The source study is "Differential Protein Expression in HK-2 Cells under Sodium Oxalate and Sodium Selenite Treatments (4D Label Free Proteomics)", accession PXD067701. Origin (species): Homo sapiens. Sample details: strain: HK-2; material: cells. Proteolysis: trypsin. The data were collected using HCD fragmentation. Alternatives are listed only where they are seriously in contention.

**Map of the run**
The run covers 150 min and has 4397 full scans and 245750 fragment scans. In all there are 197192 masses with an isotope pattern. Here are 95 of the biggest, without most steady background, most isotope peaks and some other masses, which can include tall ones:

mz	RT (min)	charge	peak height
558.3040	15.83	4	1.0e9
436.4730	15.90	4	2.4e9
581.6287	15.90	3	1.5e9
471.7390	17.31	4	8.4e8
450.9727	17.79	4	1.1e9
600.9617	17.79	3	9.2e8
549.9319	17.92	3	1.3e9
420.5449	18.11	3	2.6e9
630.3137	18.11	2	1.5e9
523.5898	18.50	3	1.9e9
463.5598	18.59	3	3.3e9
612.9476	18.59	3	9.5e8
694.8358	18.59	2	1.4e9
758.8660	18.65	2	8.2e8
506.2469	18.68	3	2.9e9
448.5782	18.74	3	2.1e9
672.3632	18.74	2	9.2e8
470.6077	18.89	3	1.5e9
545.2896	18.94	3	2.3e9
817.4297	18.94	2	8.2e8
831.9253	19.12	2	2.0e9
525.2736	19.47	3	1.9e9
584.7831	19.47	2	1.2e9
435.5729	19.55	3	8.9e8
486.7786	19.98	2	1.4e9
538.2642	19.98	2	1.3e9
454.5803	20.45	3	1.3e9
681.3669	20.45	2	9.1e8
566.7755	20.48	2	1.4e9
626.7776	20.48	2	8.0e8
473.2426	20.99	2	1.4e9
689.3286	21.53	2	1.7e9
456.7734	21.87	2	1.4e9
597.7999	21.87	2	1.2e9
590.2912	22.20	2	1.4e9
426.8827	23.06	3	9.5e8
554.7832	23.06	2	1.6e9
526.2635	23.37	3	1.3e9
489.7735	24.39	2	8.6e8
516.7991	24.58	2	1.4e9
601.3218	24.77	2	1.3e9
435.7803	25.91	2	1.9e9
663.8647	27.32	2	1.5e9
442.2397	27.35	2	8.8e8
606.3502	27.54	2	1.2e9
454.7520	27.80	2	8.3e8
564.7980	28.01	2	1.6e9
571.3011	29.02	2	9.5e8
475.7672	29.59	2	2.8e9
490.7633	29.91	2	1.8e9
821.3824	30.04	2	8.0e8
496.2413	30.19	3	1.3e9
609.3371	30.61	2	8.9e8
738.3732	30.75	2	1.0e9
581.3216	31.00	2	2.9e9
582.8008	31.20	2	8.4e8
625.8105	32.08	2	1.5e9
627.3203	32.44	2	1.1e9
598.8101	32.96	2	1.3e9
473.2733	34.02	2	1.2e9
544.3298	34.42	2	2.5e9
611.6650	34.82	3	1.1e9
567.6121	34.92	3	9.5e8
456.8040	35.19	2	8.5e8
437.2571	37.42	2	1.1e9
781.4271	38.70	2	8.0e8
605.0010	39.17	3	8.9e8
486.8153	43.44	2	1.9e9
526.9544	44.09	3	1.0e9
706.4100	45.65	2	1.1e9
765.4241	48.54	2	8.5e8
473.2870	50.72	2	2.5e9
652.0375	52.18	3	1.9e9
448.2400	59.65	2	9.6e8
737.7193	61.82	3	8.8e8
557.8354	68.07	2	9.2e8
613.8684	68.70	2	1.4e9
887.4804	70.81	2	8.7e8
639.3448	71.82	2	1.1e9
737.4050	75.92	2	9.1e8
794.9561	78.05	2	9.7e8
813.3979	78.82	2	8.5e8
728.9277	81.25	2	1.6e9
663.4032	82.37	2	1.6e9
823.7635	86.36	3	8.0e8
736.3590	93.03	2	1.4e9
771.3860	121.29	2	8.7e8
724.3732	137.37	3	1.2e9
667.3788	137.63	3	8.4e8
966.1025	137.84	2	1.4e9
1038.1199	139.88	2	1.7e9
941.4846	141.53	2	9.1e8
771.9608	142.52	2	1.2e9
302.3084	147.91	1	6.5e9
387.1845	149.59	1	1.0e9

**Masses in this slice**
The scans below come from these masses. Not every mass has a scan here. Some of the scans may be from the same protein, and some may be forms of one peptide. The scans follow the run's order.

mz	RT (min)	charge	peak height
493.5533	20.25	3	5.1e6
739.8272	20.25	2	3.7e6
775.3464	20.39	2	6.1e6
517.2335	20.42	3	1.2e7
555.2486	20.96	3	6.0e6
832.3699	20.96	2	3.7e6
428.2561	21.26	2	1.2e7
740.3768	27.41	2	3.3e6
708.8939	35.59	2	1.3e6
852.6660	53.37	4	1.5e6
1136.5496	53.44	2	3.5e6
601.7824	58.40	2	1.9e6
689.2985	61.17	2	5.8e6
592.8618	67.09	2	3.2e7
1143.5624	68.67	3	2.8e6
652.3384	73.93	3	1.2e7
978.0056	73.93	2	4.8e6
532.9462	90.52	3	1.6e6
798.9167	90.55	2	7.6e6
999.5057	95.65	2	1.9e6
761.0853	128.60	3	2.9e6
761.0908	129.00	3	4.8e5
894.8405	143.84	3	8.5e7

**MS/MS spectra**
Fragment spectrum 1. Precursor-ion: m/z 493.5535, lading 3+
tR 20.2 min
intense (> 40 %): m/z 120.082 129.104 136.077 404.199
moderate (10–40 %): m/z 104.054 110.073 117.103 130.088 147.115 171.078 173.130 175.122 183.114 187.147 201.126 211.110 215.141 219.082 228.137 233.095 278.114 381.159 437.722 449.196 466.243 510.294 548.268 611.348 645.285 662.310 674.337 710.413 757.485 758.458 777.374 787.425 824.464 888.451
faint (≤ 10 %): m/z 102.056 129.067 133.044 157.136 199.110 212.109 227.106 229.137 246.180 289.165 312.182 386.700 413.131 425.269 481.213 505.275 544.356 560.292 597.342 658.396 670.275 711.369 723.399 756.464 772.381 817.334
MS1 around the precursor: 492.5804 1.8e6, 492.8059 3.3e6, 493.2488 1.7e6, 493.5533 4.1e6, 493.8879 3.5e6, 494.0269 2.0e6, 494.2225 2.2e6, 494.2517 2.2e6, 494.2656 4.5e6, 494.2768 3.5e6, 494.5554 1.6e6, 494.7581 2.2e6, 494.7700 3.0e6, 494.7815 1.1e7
Matches:
#1 C(cam)DHLSGFNVC(cam)NR (95%)
From: Splicing factor 3B subunit 6 (SF3B6, Q9Y3B4)
Peak annotations: 175.122 is y1, 289.165 is y2, 449.196 is y3, 548.268 is y4, 662.310 is y5, 413.131 is b3, 670.275 is b6, 817.334 is b7, 645.285 is y5-NH3, 133.044 is a1, 110.073 is immonium H, 120.082 is immonium F

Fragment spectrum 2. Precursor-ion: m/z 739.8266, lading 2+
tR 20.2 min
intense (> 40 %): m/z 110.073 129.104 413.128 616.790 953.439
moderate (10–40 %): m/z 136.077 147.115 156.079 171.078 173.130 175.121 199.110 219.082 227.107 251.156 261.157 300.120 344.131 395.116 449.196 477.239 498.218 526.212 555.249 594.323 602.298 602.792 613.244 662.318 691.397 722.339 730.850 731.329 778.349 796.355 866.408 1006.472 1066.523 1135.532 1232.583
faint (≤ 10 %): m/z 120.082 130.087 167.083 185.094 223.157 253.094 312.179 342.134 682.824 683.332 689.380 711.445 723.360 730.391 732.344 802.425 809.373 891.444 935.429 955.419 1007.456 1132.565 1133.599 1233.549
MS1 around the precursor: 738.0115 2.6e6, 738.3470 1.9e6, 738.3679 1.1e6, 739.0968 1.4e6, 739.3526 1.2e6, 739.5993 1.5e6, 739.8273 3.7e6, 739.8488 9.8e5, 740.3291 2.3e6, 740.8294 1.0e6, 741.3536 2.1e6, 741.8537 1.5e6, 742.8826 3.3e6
Same neutral mass as scan 1, in a different charge state and at about the same time. Shared peaks include scan 1's b3, y1, y3 and y5.
Matches:
#1 C(cam)DHLSGFNVC(cam)NR (99%)
From: Splicing factor 3B subunit 6 (SF3B6, Q9Y3B4)
Peak annotations: 175.121 is y1, 449.196 is y3, 662.318 is y5, 809.373 is y6, 866.408 is y7, 953.439 is y8, 1066.523 is y9, 602.298 is y10++, 413.128 is b3, 526.212 is b4, 613.244 is b5, 935.429 is y8-H2O, 395.116 is b3-H2O, 498.218 is a4, 253.094 is internal DH, 110.073 is immonium H, 120.082 is immonium F

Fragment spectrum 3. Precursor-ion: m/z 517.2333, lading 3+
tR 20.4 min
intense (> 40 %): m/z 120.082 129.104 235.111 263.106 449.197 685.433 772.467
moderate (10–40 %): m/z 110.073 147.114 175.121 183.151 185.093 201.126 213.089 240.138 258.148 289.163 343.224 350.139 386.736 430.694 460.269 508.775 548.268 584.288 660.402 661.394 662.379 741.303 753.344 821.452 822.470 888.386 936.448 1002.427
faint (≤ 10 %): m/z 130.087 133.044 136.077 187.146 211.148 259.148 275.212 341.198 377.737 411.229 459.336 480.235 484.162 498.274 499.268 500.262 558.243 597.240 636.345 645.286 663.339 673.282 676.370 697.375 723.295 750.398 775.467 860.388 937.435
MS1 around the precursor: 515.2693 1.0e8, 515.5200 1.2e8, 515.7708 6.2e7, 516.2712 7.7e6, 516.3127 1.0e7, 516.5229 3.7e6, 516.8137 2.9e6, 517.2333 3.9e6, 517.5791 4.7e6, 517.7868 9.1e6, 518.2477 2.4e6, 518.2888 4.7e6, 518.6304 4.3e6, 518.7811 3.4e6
Compared with scan 1, the neutral mass is about 71.04 Da heavier. Recurring here: scan 1's y1, y2, y3 and y4. Shifted by that mass: that scan's b3 to 484.162 (b4 here), b6 to 741.303 (b7 here), b7 to 888.386 (b8 here).
Matches:
#1 AC(cam)DHLSGFNVC(cam)NR (99%)
From: Splicing factor 3B subunit 6 (SF3B6, Q9Y3B4)
Peak annotations: 175.121 is y1, 289.163 is y2, 449.197 is y3, 548.268 is y4, 484.162 is b4, 597.240 is b5, 741.303 is b7, 888.386 is b8, 1002.427 is b9, 645.286 is y5-NH3, 723.295 is b7-H2O, 240.138 is internal LSG-H2O, 258.148 is internal LSG, 110.073 is immonium H, 120.082 is immonium F, 133.044 is immonium C(cam)

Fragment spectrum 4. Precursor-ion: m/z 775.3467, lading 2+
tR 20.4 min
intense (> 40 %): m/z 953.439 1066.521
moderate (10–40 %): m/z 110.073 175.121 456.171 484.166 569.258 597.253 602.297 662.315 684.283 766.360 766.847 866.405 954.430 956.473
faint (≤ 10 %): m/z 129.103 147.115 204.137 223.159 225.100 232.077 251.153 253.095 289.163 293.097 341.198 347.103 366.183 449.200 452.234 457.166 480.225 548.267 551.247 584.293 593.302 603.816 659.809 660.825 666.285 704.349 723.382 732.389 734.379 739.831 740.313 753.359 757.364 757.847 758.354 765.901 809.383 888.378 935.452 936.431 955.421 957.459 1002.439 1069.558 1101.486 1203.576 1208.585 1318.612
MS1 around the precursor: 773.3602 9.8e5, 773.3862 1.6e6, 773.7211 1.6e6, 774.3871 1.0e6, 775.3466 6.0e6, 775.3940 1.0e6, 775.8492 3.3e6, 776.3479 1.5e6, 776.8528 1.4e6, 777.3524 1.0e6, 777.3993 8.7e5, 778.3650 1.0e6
Same neutral mass as scan 3, in a different charge state and at about the same time. Recurring here: that scan's b4, b5, b8, y1, y2, y3 and y4.
Matches:
#1 AC(cam)DHLSGFNVC(cam)NR (99%)
From: Splicing factor 3B subunit 6 (SF3B6, Q9Y3B4)
Peak annotations: 175.121 is y1, 289.163 is y2, 449.200 is y3, 548.267 is y4, 662.315 is y5, 809.383 is y6, 866.405 is y7, 953.439 is y8, 1066.521 is y9, 1203.576 is y10, 602.297 is y10++, 1318.612 is y11, 659.809 is y11++, 739.831 is y12++, 232.077 is b2, 347.103 is b3, 484.166 is b4, 597.253 is b5, 684.283 is b6, 888.378 is b8, 1101.486 is b10, 551.247 is b10++, 666.285 is b6-H2O, 456.171 is a4, 569.258 is a5, 223.159 is internal HL-CO, 225.100 is internal DH-CO, 251.153 is internal HL, 253.095 is internal DH, 366.183 is internal DHL, 110.073 is immonium H

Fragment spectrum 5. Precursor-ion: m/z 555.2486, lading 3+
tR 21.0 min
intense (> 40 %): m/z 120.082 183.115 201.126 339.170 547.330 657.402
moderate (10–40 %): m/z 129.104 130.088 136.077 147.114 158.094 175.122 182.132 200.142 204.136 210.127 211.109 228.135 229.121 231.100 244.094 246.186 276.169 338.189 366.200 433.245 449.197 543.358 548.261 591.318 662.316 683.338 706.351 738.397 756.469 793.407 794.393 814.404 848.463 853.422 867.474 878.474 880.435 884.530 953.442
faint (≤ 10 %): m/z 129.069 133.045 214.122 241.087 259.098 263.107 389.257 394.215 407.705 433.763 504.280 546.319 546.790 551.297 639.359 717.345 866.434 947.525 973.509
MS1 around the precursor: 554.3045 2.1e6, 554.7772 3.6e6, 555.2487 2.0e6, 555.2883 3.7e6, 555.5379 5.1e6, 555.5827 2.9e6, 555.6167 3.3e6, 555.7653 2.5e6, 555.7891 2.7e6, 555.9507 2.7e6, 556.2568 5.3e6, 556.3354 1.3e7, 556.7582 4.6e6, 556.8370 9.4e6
Against scan 4, the neutral mass is about 114.05 Da heavier. Recurring here: that scan's y1, y3, y4, y5 and y8.
Matches:
#1 NAC(cam)DHLSGFNVC(cam)NR (90%)
From: Splicing factor 3B subunit 6 (SF3B6, Q9Y3B4)
Peak annotations: 175.122 is y1, 449.197 is y3, 548.261 is y4, 662.316 is y5, 953.442 is y8, 158.094 is a2, 120.082 is immonium F, 133.045 is immonium C(cam)

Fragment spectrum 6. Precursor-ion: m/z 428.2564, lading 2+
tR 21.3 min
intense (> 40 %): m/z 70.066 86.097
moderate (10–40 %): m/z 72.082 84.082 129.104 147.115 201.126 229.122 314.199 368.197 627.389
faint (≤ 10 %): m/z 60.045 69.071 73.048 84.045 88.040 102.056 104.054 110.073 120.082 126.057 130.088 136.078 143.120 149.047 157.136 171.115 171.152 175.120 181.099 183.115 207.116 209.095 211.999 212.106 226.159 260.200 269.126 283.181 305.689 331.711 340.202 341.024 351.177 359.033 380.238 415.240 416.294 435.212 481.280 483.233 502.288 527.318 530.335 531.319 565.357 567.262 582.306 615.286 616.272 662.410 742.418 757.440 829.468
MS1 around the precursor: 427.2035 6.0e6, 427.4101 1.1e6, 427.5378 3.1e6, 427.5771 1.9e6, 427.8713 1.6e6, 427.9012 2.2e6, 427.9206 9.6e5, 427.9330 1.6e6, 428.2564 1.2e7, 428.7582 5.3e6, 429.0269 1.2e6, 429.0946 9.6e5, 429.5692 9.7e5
Matches:
#1 IDPNGVIK (99%)
From: Thioredoxin-dependent peroxide reductase, mitochondrial (PRDX3, P30048)
Peak annotations: 147.115 is y1, 260.200 is y2, 416.294 is y4, 530.335 is y5, 627.389 is y6, 314.199 is y6++, 742.418 is y7, 229.122 is b2, 129.104 is y1-H2O, 130.088 is y1-NH3, 305.689 is y6-NH3++, 201.126 is a2, 212.106 is internal PN, 269.126 is internal PNG, 368.197 is internal PNGV, 481.280 is internal PNGVI, 70.066 is immonium P, 72.082 is immonium V, 84.082 is immonium K-NH3, 86.097 is immonium L/I, 88.040 is immonium D

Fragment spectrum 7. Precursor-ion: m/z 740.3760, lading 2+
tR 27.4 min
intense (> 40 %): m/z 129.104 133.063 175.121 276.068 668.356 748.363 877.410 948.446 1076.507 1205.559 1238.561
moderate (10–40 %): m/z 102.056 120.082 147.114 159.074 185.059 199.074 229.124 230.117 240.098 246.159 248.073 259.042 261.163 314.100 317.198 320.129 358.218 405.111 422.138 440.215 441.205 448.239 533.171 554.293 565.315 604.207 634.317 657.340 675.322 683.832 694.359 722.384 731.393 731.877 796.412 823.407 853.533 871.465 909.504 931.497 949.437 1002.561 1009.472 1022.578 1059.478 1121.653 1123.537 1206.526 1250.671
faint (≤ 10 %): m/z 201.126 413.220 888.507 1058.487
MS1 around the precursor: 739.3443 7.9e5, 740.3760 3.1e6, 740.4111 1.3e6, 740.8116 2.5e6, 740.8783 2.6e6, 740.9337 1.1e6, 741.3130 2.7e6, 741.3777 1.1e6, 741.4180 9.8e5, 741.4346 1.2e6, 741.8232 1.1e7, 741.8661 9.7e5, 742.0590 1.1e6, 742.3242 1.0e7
Matches:
#1 IKDNWEELYNR (99%)
From: Puromycin-sensitive aminopeptidase (NPEPPS, P55786)
Peak annotations: 175.121 is y1, 565.315 is y4, 694.359 is y5, 823.407 is y6, 1009.472 is y7, 1123.537 is y8, 1238.561 is y9, 683.832 is y10++, 657.340 is b5, 675.322 is y10-NH3++, 102.056 is immonium E

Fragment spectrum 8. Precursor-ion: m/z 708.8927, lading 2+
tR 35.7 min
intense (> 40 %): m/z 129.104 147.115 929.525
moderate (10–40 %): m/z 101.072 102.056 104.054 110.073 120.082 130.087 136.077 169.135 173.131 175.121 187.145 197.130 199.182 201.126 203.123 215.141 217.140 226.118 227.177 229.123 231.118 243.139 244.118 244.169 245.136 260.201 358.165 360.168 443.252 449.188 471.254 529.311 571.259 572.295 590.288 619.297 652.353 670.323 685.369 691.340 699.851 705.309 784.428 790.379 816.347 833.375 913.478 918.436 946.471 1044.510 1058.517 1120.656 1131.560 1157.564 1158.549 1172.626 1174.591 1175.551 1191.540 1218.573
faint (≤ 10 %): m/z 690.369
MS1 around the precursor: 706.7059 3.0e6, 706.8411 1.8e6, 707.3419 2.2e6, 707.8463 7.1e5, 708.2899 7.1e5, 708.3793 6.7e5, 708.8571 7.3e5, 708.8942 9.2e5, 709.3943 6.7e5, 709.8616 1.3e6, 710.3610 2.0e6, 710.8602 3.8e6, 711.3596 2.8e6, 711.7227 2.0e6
Matches:
#1 LMDKPEMNVVLK (99%)
From: Puromycin-sensitive aminopeptidase (NPEPPS, P55786)
Peak annotations: 147.115 is y1, 260.201 is y2, 929.525 is y8, 529.311 is y9++, 652.353 is y11++, 245.136 is b2, 360.168 is b3, 1058.517 is b9, 129.104 is y1-H2O, 130.087 is y1-NH3, 217.140 is a2, 571.259 is internal PEMNV, 102.056 is immonium E, 104.054 is immonium M

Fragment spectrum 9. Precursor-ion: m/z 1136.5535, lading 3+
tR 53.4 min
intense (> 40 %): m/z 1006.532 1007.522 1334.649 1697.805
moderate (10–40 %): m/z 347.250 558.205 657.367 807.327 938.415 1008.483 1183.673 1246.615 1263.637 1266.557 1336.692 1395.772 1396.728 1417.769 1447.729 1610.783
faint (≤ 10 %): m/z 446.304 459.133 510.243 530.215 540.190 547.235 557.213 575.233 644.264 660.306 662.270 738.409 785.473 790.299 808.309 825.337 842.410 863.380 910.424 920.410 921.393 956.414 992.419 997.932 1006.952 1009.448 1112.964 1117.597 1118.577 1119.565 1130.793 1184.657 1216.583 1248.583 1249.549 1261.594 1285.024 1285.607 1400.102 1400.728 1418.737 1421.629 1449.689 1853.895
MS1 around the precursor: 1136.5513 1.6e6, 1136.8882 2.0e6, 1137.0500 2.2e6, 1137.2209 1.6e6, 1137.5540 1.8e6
Matches: none found

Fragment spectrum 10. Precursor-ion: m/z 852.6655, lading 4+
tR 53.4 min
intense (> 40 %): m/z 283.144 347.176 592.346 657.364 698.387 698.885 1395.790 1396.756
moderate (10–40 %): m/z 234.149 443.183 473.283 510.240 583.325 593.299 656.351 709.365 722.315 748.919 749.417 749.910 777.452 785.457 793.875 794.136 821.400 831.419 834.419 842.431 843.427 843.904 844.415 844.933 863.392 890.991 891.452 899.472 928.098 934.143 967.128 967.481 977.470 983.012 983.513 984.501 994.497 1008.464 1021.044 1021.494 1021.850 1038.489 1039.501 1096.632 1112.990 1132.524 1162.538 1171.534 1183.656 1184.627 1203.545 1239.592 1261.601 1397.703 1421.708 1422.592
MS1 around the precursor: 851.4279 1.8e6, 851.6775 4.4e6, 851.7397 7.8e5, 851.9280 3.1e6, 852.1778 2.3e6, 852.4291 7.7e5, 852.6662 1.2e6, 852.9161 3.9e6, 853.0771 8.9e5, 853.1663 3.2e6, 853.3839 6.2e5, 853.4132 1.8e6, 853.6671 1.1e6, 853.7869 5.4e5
Matches:
#1 AFQYVETHGEVC(cam)PANWTPDSPTIKPSPAASK plus a sodium ion in place of a proton (+21.982 Da), site not determined (40%)
From: Thioredoxin-dependent peroxide reductase, mitochondrial (PRDX3, P30048), if the peptide is right
Peak annotations: 234.149 is y2, 473.283 is y5, 657.364 is y7, 785.457 is y8, 1096.632 is y11, 1183.656 is y12, 592.346 is y12++, 1395.790 is y14, 698.387 is y14++, 748.919 is y15++, 983.012 is y19++, 347.176 is b3, 510.240 is b4, 722.315 is b12++, 863.392 is b15++, 1112.990 is b19++, 583.325 is y12-H2O++, 821.400 is b7-H2O, 283.144 is internal PAN, 698.885 is y14++ isotope, 749.417 is y15++ isotope, 983.513 is y19++ isotope

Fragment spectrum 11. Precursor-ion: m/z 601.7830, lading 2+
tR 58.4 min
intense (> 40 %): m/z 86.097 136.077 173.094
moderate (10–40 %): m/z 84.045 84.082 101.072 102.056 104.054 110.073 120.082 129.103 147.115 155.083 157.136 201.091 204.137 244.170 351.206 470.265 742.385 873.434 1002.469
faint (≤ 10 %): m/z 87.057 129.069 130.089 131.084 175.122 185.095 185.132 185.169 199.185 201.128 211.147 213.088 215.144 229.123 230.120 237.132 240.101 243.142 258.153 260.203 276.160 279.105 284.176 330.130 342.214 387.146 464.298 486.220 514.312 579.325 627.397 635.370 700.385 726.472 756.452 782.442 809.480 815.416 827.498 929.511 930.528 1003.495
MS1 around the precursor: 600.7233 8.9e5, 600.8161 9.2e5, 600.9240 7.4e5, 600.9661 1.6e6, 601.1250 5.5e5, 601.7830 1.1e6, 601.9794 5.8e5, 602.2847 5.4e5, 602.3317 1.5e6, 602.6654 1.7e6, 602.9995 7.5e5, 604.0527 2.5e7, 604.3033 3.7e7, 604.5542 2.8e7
Matches:
#1 AEEMYDIFGK (99%)
From: Splicing factor 3B subunit 6 (SF3B6, Q9Y3B4)
Peak annotations: 147.115 is y1, 204.137 is y2, 351.206 is y3, 464.298 is y4, 579.325 is y5, 742.385 is y6, 873.434 is y7, 1002.469 is y8, 201.091 is b2, 330.130 is b3, 129.103 is y1-H2O, 130.089 is y1-NH3, 173.094 is a2, 201.128 is internal DI-CO, 229.123 is internal DI, 84.045 is immonium E-H2O, 84.082 is immonium K-NH3, 86.097 is immonium L/I, 102.056 is immonium E, 104.054 is immonium M, 120.082 is immonium F, 136.077 is immonium Y

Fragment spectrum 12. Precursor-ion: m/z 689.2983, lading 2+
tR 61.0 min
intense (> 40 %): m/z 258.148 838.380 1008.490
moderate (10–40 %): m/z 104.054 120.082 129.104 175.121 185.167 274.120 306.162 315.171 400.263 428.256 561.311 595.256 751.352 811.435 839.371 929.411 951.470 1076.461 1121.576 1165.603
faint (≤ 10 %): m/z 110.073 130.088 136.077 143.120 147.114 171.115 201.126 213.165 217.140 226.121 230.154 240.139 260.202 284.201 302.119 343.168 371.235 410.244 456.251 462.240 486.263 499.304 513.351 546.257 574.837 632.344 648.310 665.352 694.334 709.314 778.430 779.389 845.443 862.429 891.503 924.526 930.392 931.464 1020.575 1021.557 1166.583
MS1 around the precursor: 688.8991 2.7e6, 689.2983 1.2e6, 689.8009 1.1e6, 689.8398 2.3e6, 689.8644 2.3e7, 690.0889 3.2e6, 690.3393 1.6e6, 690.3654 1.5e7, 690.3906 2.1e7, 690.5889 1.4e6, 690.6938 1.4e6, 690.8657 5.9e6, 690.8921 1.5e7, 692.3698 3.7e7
Matches:
#1 DWFGYYGGPC(cam)R (70%)
From: 4-hydroxy-2-oxoglutarate aldolase, mitochondrial (HOGA1, Q86XE5), if the peptide is right
Peak annotations: 175.121 is y1, 546.257 is y5, 709.314 is y6, 929.411 is y8, 1076.461 is y9, 302.119 is b2, 274.120 is a2, 120.082 is immonium F, 136.077 is immonium Y

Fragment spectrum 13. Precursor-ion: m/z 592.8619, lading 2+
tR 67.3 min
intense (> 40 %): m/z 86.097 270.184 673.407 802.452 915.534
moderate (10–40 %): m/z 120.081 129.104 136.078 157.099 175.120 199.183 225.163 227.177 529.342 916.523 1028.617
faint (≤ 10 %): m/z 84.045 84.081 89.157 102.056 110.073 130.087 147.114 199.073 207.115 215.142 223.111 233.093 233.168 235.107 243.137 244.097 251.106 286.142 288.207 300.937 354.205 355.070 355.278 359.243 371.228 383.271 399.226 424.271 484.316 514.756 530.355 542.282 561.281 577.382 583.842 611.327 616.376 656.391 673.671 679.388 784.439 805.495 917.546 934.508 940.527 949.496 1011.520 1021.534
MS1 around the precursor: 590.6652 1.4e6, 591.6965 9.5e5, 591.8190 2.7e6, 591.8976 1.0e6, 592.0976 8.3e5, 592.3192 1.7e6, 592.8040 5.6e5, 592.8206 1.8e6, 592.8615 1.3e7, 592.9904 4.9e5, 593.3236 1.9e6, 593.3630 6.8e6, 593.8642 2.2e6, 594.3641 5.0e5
Matches:
#1 GVLLEGSGLALR (99%)
From: Thioredoxin-dependent peroxide reductase, mitochondrial (PRDX3, P30048)
Peak annotations: 175.120 is y1, 288.207 is y2, 359.243 is y3, 529.342 is y5, 616.376 is y6, 673.407 is y7, 802.452 is y8, 915.534 is y9, 1028.617 is y10, 157.099 is b2, 270.184 is b3, 383.271 is b4, 656.391 is y7-NH3, 784.439 is y8-H2O, 129.104 is a2, 199.183 is internal LL-CO, 215.142 is internal LE-CO, 227.177 is internal LL, 243.137 is internal LE, 84.045 is immonium E-H2O, 86.097 is immonium L/I, 102.056 is immonium E

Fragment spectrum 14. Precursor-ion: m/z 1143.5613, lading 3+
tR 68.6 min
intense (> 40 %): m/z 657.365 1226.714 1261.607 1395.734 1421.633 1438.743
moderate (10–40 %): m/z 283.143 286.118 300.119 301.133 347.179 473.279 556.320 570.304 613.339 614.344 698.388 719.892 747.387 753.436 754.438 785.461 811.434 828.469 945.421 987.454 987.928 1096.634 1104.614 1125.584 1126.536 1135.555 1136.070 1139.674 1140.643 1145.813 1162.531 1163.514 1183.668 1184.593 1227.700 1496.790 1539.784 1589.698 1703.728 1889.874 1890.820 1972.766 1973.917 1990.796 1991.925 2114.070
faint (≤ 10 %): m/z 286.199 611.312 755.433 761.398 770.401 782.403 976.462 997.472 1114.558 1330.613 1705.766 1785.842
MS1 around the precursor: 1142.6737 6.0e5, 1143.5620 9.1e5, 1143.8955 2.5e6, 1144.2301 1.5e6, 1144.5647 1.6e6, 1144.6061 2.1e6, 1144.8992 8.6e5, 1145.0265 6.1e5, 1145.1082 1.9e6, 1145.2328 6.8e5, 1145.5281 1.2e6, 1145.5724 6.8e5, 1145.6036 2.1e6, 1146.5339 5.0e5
Matches: no confident match

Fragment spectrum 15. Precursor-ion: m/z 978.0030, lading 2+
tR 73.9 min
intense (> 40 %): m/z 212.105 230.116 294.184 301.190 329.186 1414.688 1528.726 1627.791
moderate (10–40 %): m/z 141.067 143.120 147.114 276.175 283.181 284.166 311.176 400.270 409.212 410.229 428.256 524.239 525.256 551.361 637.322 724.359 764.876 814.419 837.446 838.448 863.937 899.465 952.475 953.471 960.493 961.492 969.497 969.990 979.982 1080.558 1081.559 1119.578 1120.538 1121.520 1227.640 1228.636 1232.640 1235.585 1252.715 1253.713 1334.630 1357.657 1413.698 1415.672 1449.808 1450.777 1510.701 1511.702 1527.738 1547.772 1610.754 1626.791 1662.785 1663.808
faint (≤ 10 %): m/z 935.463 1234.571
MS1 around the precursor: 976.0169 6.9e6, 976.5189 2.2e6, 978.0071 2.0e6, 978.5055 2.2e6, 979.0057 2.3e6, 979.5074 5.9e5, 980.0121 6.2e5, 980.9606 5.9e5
Matches:
#1 GTAVVNGEFKDLSLDDFK (99%)
From: Thioredoxin-dependent peroxide reductase, mitochondrial (PRDX3, P30048)
Peak annotations: 147.114 is y1, 294.184 is y2, 409.212 is y3, 524.239 is y4, 637.322 is y5, 724.359 is y6, 837.446 is y7, 952.475 is y8, 1080.558 is y9, 1227.640 is y10, 1413.698 is y12, 1527.738 is y13, 1626.791 is y14, 230.116 is b3, 329.186 is b4, 428.256 is b5, 276.175 is y2-H2O, 1510.701 is y13-NH3, 141.067 is b2-H2O, 212.105 is b3-H2O, 311.176 is b4-H2O, 301.190 is a4, 969.497 is parent-NH3++, 953.471 is y8 isotope

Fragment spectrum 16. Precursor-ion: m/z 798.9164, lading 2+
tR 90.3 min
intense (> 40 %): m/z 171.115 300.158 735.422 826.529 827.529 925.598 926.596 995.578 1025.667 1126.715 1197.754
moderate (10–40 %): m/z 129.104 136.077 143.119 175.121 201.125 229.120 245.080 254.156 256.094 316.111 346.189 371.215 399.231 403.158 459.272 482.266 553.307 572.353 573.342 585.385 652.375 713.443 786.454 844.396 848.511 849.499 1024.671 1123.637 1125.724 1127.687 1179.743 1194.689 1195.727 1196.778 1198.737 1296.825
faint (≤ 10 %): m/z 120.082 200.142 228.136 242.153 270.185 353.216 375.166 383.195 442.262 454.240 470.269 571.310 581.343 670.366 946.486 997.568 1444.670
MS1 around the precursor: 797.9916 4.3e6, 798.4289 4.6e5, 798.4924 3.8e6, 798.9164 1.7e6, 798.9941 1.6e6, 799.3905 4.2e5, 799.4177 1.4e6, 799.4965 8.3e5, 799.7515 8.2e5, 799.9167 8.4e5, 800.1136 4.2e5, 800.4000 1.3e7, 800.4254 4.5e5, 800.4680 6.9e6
Matches:
#1 GTDEAQFIYILGNR (99%)
From: Annexin A6 (ANXA6, P08133)
Peak annotations: 175.121 is y1, 346.189 is y3, 459.272 is y4, 572.353 is y5, 735.422 is y6, 848.511 is y7, 995.578 is y8, 1123.637 is y9, 256.094 is b3-H2O, 844.396 is b8-H2O, 120.082 is immonium F, 136.077 is immonium Y

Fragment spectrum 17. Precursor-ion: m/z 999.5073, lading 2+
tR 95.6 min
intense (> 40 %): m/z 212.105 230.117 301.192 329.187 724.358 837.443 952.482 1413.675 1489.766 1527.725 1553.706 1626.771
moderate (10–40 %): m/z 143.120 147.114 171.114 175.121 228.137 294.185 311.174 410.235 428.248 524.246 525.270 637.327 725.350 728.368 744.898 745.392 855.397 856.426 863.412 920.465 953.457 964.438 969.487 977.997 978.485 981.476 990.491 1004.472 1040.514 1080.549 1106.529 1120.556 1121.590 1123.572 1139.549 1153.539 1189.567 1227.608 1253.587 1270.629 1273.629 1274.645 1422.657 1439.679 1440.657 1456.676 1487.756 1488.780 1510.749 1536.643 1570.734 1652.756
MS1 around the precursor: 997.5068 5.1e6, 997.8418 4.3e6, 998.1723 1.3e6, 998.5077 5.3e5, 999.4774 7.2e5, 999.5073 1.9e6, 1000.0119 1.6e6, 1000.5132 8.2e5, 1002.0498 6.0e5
Against scan 15, this peptide measures about 43.01 Da heavier. The peaks in common include scan 15's b5, y1, y2, y4, y5, y6, y7 and y8. Shifted by that mass: scan 15's y9 to 1123.572, y10 to 1270.629, y12 to 1456.676, y13 to 1570.734.
Matches:
#1 GTAVVNGEFK(carb)DLSLDDFK (90%)
From: Thioredoxin-dependent peroxide reductase, mitochondrial (PRDX3, P30048)
Peak annotations: 147.114 is y1, 294.185 is y2, 524.246 is y4, 637.327 is y5, 724.358 is y6, 837.443 is y7, 952.482 is y8, 1123.572 is y9, 1270.629 is y10, 1456.676 is y12, 1570.734 is y13, 920.465 is y16++, 230.117 is b3, 329.187 is b4, 428.248 is b5, 728.368 is b8, 1274.645 is b12, 1106.529 is y9-NH3, 1253.587 is y10-NH3, 1439.679 is y12-NH3, 1553.706 is y13-NH3, 1652.756 is y14-NH3, 212.105 is b3-H2O, 311.174 is b4-H2O, 410.235 is b5-H2O, 525.270 is b6-NH3, 301.192 is a4, 990.491 is parent-H2O++, 143.120 is internal AV-CO, 171.114 is internal AV

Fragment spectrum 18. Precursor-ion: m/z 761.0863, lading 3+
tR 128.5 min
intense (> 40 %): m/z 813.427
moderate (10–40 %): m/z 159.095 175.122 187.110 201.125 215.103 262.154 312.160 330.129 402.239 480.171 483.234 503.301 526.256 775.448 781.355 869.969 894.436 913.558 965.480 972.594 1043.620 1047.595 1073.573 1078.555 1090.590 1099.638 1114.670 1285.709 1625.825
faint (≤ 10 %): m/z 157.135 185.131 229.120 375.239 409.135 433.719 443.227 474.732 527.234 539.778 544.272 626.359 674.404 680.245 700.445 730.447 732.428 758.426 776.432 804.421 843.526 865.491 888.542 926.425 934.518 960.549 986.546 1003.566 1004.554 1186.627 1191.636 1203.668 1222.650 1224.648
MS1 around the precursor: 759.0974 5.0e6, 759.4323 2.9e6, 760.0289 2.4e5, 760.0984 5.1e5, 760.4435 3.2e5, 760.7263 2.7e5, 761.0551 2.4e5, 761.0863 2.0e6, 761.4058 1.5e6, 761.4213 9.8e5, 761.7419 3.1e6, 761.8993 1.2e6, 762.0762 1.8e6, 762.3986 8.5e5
Matches:
#1 NGGLGHMNIALLSDLTK(carb)QISR (90%)
From: Thioredoxin-dependent peroxide reductase, mitochondrial (PRDX3, P30048)
Peak annotations: 175.122 is y1, 262.154 is y2, 375.239 is y3, 503.301 is y4, 674.404 is y5, 775.448 is y6, 888.542 is y7, 1003.566 is y8, 1090.590 is y9, 1203.668 is y10, 781.355 is b8, 894.436 is b9, 965.480 is b10, 483.234 is b10++, 1078.555 is b11, 539.778 is b11++, 1191.636 is b12, 804.421 is b16++, 758.426 is y6-NH3, 986.546 is y8-NH3, 1073.573 is y9-NH3, 1186.627 is y10-NH3, 474.732 is b10-NH3++

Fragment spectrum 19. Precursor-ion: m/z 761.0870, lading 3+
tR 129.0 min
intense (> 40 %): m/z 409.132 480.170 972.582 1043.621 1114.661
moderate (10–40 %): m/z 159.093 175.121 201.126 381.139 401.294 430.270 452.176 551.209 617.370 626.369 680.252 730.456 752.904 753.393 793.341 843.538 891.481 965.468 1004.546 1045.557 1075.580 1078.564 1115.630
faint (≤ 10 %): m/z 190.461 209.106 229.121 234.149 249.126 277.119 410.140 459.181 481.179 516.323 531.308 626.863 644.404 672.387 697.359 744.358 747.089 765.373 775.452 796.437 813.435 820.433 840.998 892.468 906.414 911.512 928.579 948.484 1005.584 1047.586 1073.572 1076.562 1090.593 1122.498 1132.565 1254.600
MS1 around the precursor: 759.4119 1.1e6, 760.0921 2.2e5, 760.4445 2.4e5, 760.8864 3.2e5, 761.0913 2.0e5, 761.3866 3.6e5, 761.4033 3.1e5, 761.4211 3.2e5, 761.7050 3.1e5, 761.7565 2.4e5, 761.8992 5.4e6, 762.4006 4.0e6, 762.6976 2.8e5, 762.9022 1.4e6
Same neutral mass and time as scan 18, whose b10, b11, y6 and y9 are here too. So it is probably the same peptide, although on its own this scan gives no match.
Matches: unknown

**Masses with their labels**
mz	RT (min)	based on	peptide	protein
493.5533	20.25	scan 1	C(cam)DHLSGFNVC(cam)NR	SF3B6
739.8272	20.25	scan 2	C(cam)DHLSGFNVC(cam)NR	SF3B6
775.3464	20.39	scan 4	AC(cam)DHLSGFNVC(cam)NR	SF3B6
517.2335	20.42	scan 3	AC(cam)DHLSGFNVC(cam)NR	SF3B6
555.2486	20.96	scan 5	NAC(cam)DHLSGFNVC(cam)NR	SF3B6
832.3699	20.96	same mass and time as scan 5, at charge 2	NAC(cam)DHLSGFNVC(cam)NR	SF3B6
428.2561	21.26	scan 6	IDPNGVIK	PRDX3
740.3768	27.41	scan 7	IKDNWEELYNR	NPEPPS
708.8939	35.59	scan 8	LMDKPEMNVVLK	NPEPPS
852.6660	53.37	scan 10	AFQYVETHGEVC(cam)PANWTPDSPTIKPSPAASK, carrying a sodium ion in place of a proton (+21.982 Da) at an undetermined site (only a guess)	PRDX3, if the peptide is right
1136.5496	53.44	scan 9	no label	-
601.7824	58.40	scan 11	AEEMYDIFGK	SF3B6
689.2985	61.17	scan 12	DWFGYYGGPC(cam)R (uncertain)	HOGA1, if the peptide is right
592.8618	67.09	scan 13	GVLLEGSGLALR	PRDX3
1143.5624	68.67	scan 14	no label	-
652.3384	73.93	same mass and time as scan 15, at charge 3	GTAVVNGEFKDLSLDDFK	PRDX3
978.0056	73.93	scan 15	GTAVVNGEFKDLSLDDFK	PRDX3
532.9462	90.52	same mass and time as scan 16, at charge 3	GTDEAQFIYILGNR	ANXA6
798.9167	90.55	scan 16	GTDEAQFIYILGNR	ANXA6
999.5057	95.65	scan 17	GTAVVNGEFK(carb)DLSLDDFK	PRDX3
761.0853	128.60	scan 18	NGGLGHMNIALLSDLTK(carb)QISR	PRDX3
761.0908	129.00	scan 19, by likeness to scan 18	NGGLGHMNIALLSDLTK(carb)QISR	PRDX3
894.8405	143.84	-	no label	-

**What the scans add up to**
- Scans 1, 2, 3, 4, 5 and 11: 4 peptides of Splicing factor 3B subunit 6 (SF3B6, Q9Y3B4). These scans cover residues 32-41 and 72-85 of its 125 residues.
- Scans 6, 13, 15, 17 and 18: 4 peptides of Thioredoxin-dependent peroxide reductase, mitochondrial (PRDX3, P30048). These scans cover residues 74-91, 150-170, 173-184 and 189-196 of its 256 residues. Scan 10 may belong here too.
- Scans 7 and 8: 2 peptides of Puromycin-sensitive aminopeptidase (NPEPPS, P55786). These scans cover residues 560-571 and 831-841 of its 919 residues.